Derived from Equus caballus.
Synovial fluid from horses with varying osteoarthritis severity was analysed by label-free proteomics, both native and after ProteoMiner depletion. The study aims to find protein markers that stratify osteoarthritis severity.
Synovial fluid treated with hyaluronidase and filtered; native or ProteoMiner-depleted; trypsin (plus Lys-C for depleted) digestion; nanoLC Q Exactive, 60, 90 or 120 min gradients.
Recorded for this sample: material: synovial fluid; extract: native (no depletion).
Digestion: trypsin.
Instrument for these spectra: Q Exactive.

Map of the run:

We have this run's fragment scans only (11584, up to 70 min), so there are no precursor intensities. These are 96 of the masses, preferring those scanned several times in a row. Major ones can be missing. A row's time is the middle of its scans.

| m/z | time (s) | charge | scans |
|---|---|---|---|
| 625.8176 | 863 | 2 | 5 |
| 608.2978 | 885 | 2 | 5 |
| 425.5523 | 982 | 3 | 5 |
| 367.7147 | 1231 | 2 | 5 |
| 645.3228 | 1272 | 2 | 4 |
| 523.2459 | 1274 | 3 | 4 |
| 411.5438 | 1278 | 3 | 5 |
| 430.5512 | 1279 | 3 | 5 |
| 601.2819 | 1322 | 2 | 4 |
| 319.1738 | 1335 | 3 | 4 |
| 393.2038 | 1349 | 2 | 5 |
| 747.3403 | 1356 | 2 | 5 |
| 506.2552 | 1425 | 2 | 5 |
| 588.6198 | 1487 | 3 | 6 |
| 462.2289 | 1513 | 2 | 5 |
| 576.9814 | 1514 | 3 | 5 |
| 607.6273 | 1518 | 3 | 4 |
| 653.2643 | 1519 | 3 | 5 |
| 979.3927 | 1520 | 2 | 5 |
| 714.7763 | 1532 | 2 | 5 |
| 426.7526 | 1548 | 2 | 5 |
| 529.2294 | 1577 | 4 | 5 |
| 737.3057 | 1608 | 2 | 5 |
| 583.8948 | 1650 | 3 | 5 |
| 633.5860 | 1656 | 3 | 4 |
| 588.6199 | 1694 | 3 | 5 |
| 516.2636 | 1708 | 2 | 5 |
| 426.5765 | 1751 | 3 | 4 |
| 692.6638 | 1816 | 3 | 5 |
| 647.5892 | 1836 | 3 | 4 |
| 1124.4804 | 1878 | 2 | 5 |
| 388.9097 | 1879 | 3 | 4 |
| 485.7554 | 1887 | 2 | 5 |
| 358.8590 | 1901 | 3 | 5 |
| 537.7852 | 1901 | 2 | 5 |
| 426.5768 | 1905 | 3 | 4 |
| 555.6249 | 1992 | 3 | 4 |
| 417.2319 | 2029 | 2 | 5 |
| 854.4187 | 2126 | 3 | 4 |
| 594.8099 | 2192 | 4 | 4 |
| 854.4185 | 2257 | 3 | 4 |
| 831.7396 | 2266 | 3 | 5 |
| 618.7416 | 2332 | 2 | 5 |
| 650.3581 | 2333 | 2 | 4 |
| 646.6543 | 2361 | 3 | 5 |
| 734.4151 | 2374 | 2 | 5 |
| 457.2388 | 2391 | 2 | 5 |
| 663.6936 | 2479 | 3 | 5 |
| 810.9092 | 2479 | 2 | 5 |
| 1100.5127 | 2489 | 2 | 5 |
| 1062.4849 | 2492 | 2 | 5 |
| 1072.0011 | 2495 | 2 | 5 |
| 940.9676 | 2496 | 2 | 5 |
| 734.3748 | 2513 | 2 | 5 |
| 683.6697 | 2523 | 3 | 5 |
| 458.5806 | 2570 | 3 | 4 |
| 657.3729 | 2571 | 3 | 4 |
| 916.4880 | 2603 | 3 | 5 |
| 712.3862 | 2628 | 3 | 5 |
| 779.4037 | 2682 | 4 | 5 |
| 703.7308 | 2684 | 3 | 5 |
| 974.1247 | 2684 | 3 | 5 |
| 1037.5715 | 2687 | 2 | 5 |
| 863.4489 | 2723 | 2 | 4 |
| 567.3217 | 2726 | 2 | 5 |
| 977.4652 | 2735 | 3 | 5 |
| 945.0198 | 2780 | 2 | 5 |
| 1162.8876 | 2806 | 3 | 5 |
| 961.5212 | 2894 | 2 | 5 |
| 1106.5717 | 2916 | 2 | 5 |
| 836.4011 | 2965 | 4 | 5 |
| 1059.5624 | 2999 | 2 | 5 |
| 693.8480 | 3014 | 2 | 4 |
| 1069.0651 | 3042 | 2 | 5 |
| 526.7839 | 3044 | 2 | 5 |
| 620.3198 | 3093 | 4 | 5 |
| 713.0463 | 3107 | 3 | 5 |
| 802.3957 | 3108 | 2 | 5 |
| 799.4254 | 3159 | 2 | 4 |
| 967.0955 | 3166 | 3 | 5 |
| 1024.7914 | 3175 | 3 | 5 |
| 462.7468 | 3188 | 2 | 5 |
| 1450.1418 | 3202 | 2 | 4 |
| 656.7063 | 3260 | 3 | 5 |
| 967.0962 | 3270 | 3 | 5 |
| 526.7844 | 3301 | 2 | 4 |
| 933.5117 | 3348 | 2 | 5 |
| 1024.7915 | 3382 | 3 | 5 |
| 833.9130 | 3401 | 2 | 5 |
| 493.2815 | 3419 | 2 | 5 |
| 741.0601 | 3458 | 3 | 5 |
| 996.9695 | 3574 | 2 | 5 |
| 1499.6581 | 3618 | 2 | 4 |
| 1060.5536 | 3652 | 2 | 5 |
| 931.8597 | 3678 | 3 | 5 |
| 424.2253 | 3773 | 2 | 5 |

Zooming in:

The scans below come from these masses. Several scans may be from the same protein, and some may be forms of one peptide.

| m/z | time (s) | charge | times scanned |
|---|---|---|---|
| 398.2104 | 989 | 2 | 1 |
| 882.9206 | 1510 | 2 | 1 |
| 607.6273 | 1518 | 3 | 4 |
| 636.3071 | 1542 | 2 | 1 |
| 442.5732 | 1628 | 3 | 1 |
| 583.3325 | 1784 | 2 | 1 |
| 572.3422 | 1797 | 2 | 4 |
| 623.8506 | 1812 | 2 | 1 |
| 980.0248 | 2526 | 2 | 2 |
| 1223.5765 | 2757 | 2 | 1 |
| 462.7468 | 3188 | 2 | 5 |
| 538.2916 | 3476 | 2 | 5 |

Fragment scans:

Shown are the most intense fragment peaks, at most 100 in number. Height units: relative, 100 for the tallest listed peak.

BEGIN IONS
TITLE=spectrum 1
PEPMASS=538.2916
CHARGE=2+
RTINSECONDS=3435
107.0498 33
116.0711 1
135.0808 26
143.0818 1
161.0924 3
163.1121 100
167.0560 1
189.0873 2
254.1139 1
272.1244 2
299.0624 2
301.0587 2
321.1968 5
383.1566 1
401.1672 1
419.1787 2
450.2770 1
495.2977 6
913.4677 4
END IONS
Fragment ions: none made
Proposed sequence: not identified

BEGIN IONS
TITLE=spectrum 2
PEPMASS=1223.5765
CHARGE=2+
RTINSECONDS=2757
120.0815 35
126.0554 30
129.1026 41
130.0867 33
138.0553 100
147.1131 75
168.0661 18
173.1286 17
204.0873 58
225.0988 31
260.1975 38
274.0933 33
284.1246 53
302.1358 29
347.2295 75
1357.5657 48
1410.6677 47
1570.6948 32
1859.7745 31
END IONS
Fragment ions: 147.1131 is y1 +K, 260.1975 is y2 +L, 347.2295 is y3 +S, 1410.6677 is y13, 1570.6948 is y14 +C(cam), 302.1358 is b3 +EAT, 1357.5657 is b12, 129.1026 is y1-18, 130.0867 is y1-17, 284.1246 is b3-18, 120.0815 is imm. F
Proposed sequence: EATFNSLLC(cam)PSDAEVSDQLSLK + a sodium ion in place of a proton (+21.982 Da) (site open)
Confidence in the match: toss-up, 40%
Lower-ranked matches: something else (toss-up, 60%)
From: Alpha-2-macroglobulin (A2M, F6RI47), if the peptide is right

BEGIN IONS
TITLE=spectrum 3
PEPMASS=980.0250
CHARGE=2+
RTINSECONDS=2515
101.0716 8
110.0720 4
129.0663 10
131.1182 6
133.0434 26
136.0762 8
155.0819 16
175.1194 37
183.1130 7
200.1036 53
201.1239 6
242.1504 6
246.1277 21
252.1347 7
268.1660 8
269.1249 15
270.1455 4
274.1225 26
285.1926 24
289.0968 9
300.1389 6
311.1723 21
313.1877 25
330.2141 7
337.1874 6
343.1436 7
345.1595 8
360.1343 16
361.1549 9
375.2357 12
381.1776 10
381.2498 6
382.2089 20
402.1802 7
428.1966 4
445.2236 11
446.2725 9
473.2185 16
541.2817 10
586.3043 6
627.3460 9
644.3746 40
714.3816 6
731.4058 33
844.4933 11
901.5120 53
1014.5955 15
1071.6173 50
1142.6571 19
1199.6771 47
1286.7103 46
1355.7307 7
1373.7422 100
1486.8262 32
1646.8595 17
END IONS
Fragment ions: 175.1194 is y1 +R, 375.2357 is y3 +SL, 446.2725 is y4 +A, 644.3746 is y6 +PT, 731.4058 is y7 +S, 844.4933 is y8 +L, 901.5120 is y9 +G, 1014.5955 is y10 +L, 1071.6173 is y11 +G, 1142.6571 is y12 +A, 1199.6771 is y13 +G, 1286.7103 is y14 +S, 1373.7422 is y15 +S, 1486.8262 is y16 +L, 1646.8595 is y17 +C(cam), 129.0663 is b2 +AG, 200.1036 is b3 +A, 313.1877 is b4 +L, 473.2185 is b5 +C(cam), 586.3043 is b6 +L, 627.3460 is y6-17, 714.3816 is y7-17, 1355.7307 is y15-18, 101.0716 is a2, 285.1926 is a4, 445.2236 is a5, 183.1130 is internal LS-18, 201.1239 is internal LS, 242.1504 is internal GAL, 246.1277 is internal LC(cam)-28, 252.1347 is internal PTA-18, 270.1455 is internal PTA, 274.1225 is internal LC(cam), 343.1436 is internal C(cam)LS-18, 345.1595 is internal ALC(cam), 361.1549 is internal C(cam)LS, 402.1802 is internal GALC(cam), 133.0434 is imm. C(cam)
Proposed sequence: AGALC(cam)LSSGAGLGLSPTASLR
Confidence in the match: near certain, 99%
From: Alpha-2-macroglobulin (A2M, F6RI47)

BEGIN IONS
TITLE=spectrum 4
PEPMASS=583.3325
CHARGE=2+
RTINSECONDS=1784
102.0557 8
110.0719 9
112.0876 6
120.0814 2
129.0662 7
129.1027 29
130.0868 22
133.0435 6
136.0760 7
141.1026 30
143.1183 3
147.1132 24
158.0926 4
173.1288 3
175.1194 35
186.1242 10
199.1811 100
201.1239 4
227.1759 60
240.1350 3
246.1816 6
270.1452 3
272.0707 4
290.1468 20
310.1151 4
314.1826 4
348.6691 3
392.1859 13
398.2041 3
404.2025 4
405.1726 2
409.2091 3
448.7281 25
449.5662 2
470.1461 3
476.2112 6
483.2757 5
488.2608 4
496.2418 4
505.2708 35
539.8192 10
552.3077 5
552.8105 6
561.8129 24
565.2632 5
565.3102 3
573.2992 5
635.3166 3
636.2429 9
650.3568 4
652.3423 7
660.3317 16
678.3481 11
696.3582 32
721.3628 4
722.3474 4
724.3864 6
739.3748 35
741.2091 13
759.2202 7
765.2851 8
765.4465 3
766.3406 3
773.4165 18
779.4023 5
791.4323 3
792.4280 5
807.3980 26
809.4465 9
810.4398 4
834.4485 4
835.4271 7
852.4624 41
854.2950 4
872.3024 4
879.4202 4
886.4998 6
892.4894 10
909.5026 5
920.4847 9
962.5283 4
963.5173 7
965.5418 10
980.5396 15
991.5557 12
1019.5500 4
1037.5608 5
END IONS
Fragment ions: 147.1132 is y1 +K, 246.1816 is y2 +V, 696.3582 is y6, 809.4465 is y7 +L, 965.5418 is y8 +R, 483.2757 is y8^2+, 201.1239 is b2 +IS, 678.3481 is b6, 807.3980 is b7 +E, 404.2025 is b7^2+, 920.4847 is b8 +L, 1019.5500 is b9 +V, 129.1027 is y1-18, 130.0868 is y1-17, 791.4323 is y7-18, 173.1288 is a2, 650.3568 is a6, 779.4023 is a7, 892.4894 is a8, 991.5557 is a9, 102.0557 is imm. E, 112.0876 is imm. R-17
Proposed sequence: ISRLDAELVK, carrying a sodium ion in place of a proton (+21.982 Da) at an undetermined site
Confidence in the match: very likely, 90%
From: Charged multivesicular body protein 5 (CHMP5, A0A5F5PNR8)

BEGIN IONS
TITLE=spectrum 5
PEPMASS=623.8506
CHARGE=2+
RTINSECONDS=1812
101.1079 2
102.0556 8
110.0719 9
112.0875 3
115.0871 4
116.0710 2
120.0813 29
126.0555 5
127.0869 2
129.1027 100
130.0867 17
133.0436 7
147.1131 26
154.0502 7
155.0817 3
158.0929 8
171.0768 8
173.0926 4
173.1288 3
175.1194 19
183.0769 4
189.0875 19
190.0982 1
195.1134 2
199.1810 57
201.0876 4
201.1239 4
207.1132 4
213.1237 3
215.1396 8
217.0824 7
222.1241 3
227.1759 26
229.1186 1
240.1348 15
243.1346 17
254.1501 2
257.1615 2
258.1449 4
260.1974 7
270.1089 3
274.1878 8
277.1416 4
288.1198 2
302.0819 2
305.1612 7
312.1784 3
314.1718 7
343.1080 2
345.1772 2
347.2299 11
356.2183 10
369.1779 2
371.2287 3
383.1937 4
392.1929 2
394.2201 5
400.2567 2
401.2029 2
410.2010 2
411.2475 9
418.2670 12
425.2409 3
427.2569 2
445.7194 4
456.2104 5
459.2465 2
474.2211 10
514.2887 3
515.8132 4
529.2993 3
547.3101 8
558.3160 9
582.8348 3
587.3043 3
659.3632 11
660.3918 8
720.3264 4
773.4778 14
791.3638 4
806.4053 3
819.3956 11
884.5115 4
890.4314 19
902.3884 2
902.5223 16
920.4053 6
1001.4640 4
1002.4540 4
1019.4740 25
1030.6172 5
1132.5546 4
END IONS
Fragment ions: 147.1131 is y1 +K, 260.1974 is y2 +L, 347.2299 is y3 +S, 418.2670 is y4 +A, 547.3101 is y5 +E, 660.3918 is y6 +L, 773.4778 is y7 +L, 902.5223 is y8 +E, 1030.6172 is y9 +K, 515.8132 is y9^2+, 217.0824 is b2 +SE, 345.1772 is b3 +K, 474.2211 is b4 +E, 587.3043 is b5 +L, 129.1027 is y1-18, 130.0867 is y1-17, 400.2567 is y4-18, 529.2993 is y5-18, 884.5115 is y8-18, 456.2104 is b4-18, 189.0875 is a2, 270.1089 is internal EAS-18, 288.1198 is internal EAS, 314.1718 is internal LEA, 356.2183 is internal ELL, 371.2287 is internal KEL, 401.2029 is internal LEAS, 427.2569 is internal LLEA, 101.1079 is imm. K, 102.0556 is imm. E
Proposed sequence: SEKELLEASLK
Confidence in the match: near certain, 99%
From: Carboxylic ester hydrolase (LOC100050685, A0A9L0SFT5)

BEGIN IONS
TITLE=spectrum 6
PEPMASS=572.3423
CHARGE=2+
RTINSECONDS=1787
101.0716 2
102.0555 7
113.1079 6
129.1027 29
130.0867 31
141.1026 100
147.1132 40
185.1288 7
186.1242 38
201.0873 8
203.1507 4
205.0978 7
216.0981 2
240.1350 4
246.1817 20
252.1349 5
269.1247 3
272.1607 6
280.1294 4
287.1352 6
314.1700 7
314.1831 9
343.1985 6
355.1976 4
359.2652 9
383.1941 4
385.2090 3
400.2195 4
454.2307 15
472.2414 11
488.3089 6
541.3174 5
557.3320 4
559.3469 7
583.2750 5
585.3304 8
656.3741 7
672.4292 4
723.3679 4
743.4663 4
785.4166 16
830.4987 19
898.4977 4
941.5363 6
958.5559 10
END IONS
Relative to scan 4, this peptide measures about 21.98 Da lighter. Shared peaks include that scan's y1 and y2. Moved by the same mass: that scan's b6 to 656.3741, b7 to 785.4166, b8 to 898.4977.
Fragment ions: 147.1132 is y1 +K, 246.1817 is y2 +V, 359.2652 is y3 +L, 488.3089 is y4 +E, 559.3469 is y5 +A, 585.3304 is b5, 656.3741 is b6 +A, 785.4166 is b7 +E, 898.4977 is b8 +L, 129.1027 is y1-18, 130.0867 is y1-17, 314.1700 is internal AEL, 102.0555 is imm. E
Proposed sequence: ISRLDAELVK
Confidence in the match: near certain, 99%
From: Charged multivesicular body protein 5 (CHMP5, A0A5F5PNR8)

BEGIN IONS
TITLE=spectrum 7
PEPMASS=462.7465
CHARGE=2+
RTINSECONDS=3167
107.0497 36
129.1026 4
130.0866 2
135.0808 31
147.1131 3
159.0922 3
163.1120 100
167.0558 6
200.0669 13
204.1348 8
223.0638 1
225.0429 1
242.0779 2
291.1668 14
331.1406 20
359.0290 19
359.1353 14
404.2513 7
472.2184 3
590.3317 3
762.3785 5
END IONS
Fragment ions: none made
Proposed sequence: unknown

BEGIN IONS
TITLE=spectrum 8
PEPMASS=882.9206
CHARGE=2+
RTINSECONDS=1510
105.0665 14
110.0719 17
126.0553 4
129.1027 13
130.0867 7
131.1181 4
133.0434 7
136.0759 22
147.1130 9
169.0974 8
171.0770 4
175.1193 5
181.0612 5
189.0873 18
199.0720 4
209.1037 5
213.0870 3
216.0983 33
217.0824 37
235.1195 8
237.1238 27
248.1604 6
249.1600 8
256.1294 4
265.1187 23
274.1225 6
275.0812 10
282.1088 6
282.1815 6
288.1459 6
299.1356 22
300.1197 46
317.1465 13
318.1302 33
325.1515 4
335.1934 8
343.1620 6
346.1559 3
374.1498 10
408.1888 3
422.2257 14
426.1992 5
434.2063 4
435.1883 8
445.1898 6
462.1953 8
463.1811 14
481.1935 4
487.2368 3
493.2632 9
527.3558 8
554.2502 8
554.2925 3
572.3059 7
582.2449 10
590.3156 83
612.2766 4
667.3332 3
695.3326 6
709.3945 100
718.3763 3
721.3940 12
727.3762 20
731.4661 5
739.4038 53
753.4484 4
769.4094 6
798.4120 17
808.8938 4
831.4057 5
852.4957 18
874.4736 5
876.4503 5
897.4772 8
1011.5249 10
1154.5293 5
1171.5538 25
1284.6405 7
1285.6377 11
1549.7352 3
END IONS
Fragment ions: 147.1130 is y1 +K, 248.1604 is y2 +T, 335.1934 is y3 +S, 422.2257 is y4 +S, 493.2632 is y5 +A, 590.3156 is y6 +P, 727.3762 is y7 +H, 798.4120 is y8 +A, 897.4772 is y9 +V, 1011.5249 is y10 +N, 1171.5538 is y11 +C(cam), 1284.6405 is y12 +I, 217.0824 is b2 +SQ(deam), 318.1302 is b3 +T, 481.1935 is b4 +Y, 129.1027 is y1-18, 130.0867 is y1-17, 572.3059 is y6-18, 1154.5293 is y11-17, 199.0720 is b2-18, 300.1197 is b3-18, 463.1811 is b4-18, 189.0873 is a2, 169.0974 is internal PA, 209.1037 is internal AH, 235.1195 is internal HP, 237.1238 is internal TY-28, 256.1294 is internal PAS, 265.1187 is internal TY, 274.1225 is internal IC(cam), 275.0812 is internal C(cam)N, 343.1620 is internal PASS, 374.1498 is internal C(cam)NV, 445.1898 is internal C(cam)NVA, 487.2368 is internal IC(cam)NV, 110.0719 is imm. H, 133.0434 is imm. C(cam), 136.0759 is imm. Y, 1285.6377 is y12 iso1
Proposed sequence: SQ(deam)TYIC(cam)NVAHPASSTK
Confidence in the match: very likely, 90%
From: Immunoglobulin heavy constant mu (IGHM, A0A5F5PLA4)

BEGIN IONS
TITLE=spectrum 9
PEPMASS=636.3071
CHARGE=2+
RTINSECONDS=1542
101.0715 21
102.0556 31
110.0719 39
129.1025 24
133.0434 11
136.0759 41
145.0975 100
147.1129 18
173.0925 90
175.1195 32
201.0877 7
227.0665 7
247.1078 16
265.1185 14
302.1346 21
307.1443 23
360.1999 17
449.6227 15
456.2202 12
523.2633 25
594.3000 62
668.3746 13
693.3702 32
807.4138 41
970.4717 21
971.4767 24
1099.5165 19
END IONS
Fragment ions: 175.1195 is y1 +R, 360.1999 is y3 +GQ, 523.2633 is y4 +Y, 594.3000 is y5 +A, 693.3702 is y6 +V, 807.4138 is y7 +N, 970.4717 is y8 +Y, 1099.5165 is y9 +E, 173.0925 is b2 +TA, 302.1346 is b3 +E, 145.0975 is a2, 201.0877 is internal AE, 101.0715 is imm. Q, 102.0556 is imm. E, 136.0759 is imm. Y, 971.4767 is y8 iso1
Proposed sequence: TAEYNVAYGQR
Confidence in the match: near certain, 99%
From: Collagen alpha-1(VI) chain (COL6A1, A0A3Q2KM06)

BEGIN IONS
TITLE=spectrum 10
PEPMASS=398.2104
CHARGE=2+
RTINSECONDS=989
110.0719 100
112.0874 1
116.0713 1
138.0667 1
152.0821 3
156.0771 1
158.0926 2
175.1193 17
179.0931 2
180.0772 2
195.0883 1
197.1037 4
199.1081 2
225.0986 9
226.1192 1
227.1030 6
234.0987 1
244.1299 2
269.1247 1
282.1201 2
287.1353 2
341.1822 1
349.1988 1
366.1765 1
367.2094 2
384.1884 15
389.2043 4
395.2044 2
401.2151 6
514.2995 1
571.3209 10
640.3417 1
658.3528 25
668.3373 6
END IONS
Fragment ions: 175.1193 is y1 +R, 401.2151 is y3 +PE, 514.2995 is y4 +I, 571.3209 is y5 +G, 658.3528 is y6 +S, 225.0986 is b2 +HS, 282.1201 is b3 +G, 395.2044 is b4 +I, 158.0926 is y1-17, 287.1353 is y2-17, 384.1884 is y3-17, 640.3417 is y6-18, 197.1037 is a2, 367.2094 is a4, 389.2043 is precursor-18^2+, 199.1081 is internal PE-28, 227.1030 is internal PE, 110.0719 is imm. H, 112.0874 is imm. R-17
Proposed sequence: HSGIPER
Confidence in the match: near certain, 99%
From: Immmunoglobulin lambda light chain variable region (IGL, A0A0A1E435)

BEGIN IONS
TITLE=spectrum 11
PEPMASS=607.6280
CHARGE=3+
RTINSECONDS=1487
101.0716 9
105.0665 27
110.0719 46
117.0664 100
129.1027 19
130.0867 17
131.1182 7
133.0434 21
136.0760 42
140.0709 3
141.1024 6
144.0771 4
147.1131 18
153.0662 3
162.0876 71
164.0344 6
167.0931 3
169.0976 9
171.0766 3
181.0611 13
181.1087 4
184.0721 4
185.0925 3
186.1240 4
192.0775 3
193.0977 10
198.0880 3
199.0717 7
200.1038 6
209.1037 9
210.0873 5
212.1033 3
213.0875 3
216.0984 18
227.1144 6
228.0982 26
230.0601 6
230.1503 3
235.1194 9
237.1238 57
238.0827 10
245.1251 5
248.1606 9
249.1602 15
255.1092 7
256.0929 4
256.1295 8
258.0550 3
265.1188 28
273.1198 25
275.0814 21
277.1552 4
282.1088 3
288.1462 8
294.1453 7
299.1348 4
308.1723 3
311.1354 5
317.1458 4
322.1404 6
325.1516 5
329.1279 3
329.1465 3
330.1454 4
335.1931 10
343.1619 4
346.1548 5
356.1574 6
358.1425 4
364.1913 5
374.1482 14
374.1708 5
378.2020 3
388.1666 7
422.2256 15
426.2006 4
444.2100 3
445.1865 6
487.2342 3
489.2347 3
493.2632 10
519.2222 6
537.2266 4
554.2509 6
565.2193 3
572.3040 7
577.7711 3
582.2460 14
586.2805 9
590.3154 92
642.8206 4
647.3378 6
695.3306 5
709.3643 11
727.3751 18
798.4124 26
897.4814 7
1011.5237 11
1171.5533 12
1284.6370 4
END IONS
Against scan 8, the neutral mass is about 56.04 Da heavier. Recurring here: scan 8's y5, y6, y7, y8, y9, y10, y11 and y12. Moved by the same mass: that scan's b2 to 273.1198, b3 to 374.1708, b4 to 537.2266.
Fragment ions: 147.1131 is y1 +K, 248.1606 is y2 +T, 335.1931 is y3 +S, 422.2256 is y4 +S, 493.2632 is y5 +A, 590.3154 is y6 +P, 727.3751 is y7 +H, 364.1913 is y7^2+, 798.4124 is y8 +A, 897.4814 is y9 +V, 1011.5237 is y10 +N, 1171.5533 is y11 +C(cam), 586.2805 is y11^2+, 1284.6370 is y12 +I, 642.8206 is y12^2+, 273.1198 is b2 +(cam)-SQ, 374.1708 is b3 +T, 537.2266 is b4 +Y, 129.1027 is y1-18, 130.0867 is y1-17, 230.1503 is y2-18, 572.3040 is y6-18, 709.3643 is y7-18, 577.7711 is y11-17^2+, 255.1092 is b2-18, 256.0929 is b2-17, 356.1574 is b3-18, 519.2222 is b4-18, 117.0664 is a1, 245.1251 is a2, 141.1024 is internal PA-28, 169.0976 is internal PA, 181.1087 is internal AH-28, 209.1037 is internal AH, 235.1194 is internal HP, 237.1238 is internal TY-28, 249.1602 is internal YI-28, 256.1295 is internal PAS, 265.1188 is internal TY, 275.0814 is internal C(cam)N, 277.1552 is internal YI, 308.1723 is internal VAH, 343.1619 is internal PASS, 374.1482 is internal C(cam)NV, 378.2020 is internal TYI, 388.1666 is internal IC(cam)N, 444.2100 is internal PASST, 445.1865 is internal C(cam)NVA, 487.2342 is internal IC(cam)NV, 101.0716 is imm. Q, 110.0719 is imm. H, 133.0434 is imm. C(cam), 136.0760 is imm. Y
Proposed sequence: (cam)-SQTYIC(cam)NVAHPASSTK
Confidence in the match: likely, 70%
Lower-ranked matches: something else (long shot, 30%)
From: Immunoglobulin heavy constant mu (IGHM, A0A5F5PLA4), if the peptide is right

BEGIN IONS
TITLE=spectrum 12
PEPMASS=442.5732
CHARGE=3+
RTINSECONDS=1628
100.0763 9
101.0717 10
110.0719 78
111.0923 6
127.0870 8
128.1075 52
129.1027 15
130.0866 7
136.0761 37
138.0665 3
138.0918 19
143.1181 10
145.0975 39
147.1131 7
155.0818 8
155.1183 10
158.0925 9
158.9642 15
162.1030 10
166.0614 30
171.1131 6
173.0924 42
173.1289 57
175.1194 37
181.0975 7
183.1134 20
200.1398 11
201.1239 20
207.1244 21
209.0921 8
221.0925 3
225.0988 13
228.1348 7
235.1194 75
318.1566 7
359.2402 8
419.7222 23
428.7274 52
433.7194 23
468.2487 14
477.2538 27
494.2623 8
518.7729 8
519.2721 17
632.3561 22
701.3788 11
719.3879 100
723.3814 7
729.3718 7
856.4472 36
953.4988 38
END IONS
Fragment ions: 175.1194 is y1 +R, 359.2402 is y3 +AL, 519.2721 is y4 +C(cam), 632.3561 is y5 +L, 719.3879 is y6 +S, 856.4472 is y7 +H, 428.7274 is y7^2+, 953.4988 is y8 +P, 477.2538 is y8^2+, 201.1239 is b2 +VT, 158.0925 is y1-17, 701.3788 is y6-18, 419.7222 is y7-18^2+, 468.2487 is y8-18^2+, 518.7729 is y9-18^2+, 183.1134 is b2-18, 173.1289 is a2, 145.0975 is internal TA-28, 155.0818 is internal TA-18, 173.0924 is internal TA, 207.1244 is internal PH-28, 225.0988 is internal HS, 235.1194 is internal PH, 110.0719 is imm. H
Proposed sequence: VTATPHSLC(cam)ALR
Confidence in the match: near certain, 99%
From: Pregnancy zone protein (LOC100061763, F6REX3)

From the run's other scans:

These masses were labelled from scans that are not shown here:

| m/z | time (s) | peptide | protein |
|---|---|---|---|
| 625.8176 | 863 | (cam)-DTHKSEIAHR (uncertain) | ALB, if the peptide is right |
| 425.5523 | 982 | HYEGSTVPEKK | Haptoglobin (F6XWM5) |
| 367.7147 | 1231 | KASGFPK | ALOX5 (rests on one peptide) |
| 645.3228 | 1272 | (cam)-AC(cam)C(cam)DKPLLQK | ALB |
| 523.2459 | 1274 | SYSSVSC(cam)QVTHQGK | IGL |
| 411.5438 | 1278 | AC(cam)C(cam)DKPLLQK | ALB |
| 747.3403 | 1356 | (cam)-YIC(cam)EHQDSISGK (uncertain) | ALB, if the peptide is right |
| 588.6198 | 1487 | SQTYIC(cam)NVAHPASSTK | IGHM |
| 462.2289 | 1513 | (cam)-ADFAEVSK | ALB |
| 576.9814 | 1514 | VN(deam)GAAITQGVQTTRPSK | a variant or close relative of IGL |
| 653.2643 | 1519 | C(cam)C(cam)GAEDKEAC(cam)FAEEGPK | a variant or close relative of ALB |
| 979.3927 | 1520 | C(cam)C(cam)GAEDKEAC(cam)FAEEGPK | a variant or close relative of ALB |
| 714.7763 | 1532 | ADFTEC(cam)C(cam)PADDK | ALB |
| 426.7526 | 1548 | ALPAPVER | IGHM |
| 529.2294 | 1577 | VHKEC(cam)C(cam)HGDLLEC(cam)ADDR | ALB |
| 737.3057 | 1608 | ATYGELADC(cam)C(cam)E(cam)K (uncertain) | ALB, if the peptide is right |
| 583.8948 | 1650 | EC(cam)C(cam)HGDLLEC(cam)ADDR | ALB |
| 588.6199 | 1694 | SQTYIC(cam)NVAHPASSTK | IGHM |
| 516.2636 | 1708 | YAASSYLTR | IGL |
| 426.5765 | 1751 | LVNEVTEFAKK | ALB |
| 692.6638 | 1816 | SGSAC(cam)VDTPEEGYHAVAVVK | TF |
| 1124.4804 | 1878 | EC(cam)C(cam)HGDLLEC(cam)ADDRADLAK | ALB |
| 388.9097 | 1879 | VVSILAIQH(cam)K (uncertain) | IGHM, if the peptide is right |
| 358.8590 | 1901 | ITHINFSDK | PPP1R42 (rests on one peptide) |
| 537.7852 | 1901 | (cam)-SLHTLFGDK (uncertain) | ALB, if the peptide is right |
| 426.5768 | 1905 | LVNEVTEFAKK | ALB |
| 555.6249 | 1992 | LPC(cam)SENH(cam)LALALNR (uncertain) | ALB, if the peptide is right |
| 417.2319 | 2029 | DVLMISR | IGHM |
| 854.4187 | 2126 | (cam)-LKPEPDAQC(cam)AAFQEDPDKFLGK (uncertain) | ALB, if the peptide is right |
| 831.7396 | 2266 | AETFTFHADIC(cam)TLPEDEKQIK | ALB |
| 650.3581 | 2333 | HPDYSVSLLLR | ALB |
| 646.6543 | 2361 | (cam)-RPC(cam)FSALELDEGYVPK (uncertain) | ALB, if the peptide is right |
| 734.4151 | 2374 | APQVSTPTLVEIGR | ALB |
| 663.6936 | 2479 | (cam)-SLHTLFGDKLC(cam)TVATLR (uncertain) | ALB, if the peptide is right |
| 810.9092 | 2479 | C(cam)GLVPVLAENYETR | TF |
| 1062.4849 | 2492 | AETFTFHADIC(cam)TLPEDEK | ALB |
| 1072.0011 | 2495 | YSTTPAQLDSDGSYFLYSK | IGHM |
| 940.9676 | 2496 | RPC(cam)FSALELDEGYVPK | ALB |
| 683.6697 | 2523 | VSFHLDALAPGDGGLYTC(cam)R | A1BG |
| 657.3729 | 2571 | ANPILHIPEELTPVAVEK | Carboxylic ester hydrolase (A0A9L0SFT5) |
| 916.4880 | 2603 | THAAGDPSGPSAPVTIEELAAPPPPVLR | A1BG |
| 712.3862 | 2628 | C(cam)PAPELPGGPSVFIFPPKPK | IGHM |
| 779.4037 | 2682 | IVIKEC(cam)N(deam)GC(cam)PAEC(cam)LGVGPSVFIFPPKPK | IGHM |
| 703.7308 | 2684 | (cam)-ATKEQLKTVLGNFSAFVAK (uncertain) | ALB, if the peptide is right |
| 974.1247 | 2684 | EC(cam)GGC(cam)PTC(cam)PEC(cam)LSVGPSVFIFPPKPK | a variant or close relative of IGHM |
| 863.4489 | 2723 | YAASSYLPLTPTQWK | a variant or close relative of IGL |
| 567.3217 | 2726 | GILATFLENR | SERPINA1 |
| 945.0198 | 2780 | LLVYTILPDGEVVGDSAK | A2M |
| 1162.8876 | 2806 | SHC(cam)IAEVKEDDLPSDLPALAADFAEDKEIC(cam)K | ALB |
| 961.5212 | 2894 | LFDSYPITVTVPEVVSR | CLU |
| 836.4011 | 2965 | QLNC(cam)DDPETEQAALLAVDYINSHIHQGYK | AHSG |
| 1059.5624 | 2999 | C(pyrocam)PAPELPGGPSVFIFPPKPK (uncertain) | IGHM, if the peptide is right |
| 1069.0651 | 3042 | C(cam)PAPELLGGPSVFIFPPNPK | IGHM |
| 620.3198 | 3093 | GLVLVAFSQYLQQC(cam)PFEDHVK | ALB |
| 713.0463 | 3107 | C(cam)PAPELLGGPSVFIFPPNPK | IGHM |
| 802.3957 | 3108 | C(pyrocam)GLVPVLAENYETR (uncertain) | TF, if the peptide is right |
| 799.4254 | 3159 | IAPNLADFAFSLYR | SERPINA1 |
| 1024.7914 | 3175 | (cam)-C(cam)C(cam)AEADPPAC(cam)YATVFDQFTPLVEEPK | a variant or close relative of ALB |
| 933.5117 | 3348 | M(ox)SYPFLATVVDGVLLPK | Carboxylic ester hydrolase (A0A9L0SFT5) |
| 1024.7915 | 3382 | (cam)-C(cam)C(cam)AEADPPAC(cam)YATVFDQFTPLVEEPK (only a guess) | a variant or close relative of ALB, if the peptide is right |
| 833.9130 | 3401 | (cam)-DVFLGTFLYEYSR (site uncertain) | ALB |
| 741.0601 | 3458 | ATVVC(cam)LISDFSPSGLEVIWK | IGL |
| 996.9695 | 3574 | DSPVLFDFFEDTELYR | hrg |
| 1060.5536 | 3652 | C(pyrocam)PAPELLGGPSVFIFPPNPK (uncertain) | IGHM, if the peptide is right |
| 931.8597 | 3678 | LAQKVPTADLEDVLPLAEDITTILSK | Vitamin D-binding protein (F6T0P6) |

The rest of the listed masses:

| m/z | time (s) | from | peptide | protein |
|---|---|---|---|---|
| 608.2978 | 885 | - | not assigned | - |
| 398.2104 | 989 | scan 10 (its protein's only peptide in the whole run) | HSGIPER | IGL (rests on one peptide) |
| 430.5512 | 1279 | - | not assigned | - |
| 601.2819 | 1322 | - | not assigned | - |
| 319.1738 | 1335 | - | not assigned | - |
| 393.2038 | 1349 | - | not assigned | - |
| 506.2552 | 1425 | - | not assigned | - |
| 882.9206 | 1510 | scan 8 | SQ(deam)TYIC(cam)NVAHPASSTK | IGHM |
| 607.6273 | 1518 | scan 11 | (cam)-SQTYIC(cam)NVAHPASSTK (uncertain) | IGHM, if the peptide is right |
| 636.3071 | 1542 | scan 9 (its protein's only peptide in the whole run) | TAEYNVAYGQR | COL6A1 (rests on one peptide) |
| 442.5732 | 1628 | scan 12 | VTATPHSLC(cam)ALR | Pregnancy zone protein (F6REX3) |
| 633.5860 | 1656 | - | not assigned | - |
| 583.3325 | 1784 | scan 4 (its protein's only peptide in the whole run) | ISRLDAELVK with a sodium ion in place of a proton (+21.982 Da) (unlocalised) | CHMP5 (rests on one peptide) |
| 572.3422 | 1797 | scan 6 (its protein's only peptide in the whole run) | ISRLDAELVK | CHMP5 (rests on one peptide) |
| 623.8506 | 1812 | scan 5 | SEKELLEASLK | Carboxylic ester hydrolase (A0A9L0SFT5) |
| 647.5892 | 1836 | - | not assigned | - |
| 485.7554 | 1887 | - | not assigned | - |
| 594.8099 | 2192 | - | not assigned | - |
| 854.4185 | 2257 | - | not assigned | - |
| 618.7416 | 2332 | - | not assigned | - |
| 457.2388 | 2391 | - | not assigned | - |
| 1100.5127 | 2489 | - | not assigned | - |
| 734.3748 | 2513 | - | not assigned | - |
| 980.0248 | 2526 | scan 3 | AGALC(cam)LSSGAGLGLSPTASLR | A2M |
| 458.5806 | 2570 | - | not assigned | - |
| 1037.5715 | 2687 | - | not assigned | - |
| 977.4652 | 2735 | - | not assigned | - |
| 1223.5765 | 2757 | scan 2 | EATFNSLLC(cam)PSDAEVSDQLSLK plus a sodium ion in place of a proton (+21.982 Da), site not determined (only a guess) | A2M, if the peptide is right |
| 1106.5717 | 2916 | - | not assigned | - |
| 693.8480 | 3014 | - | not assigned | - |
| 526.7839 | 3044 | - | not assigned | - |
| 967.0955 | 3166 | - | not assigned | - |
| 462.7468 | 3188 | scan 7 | not assigned | - |
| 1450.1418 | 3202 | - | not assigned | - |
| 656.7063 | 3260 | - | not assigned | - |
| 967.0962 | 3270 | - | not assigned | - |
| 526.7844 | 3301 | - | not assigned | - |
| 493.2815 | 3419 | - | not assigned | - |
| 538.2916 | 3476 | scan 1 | not assigned | - |
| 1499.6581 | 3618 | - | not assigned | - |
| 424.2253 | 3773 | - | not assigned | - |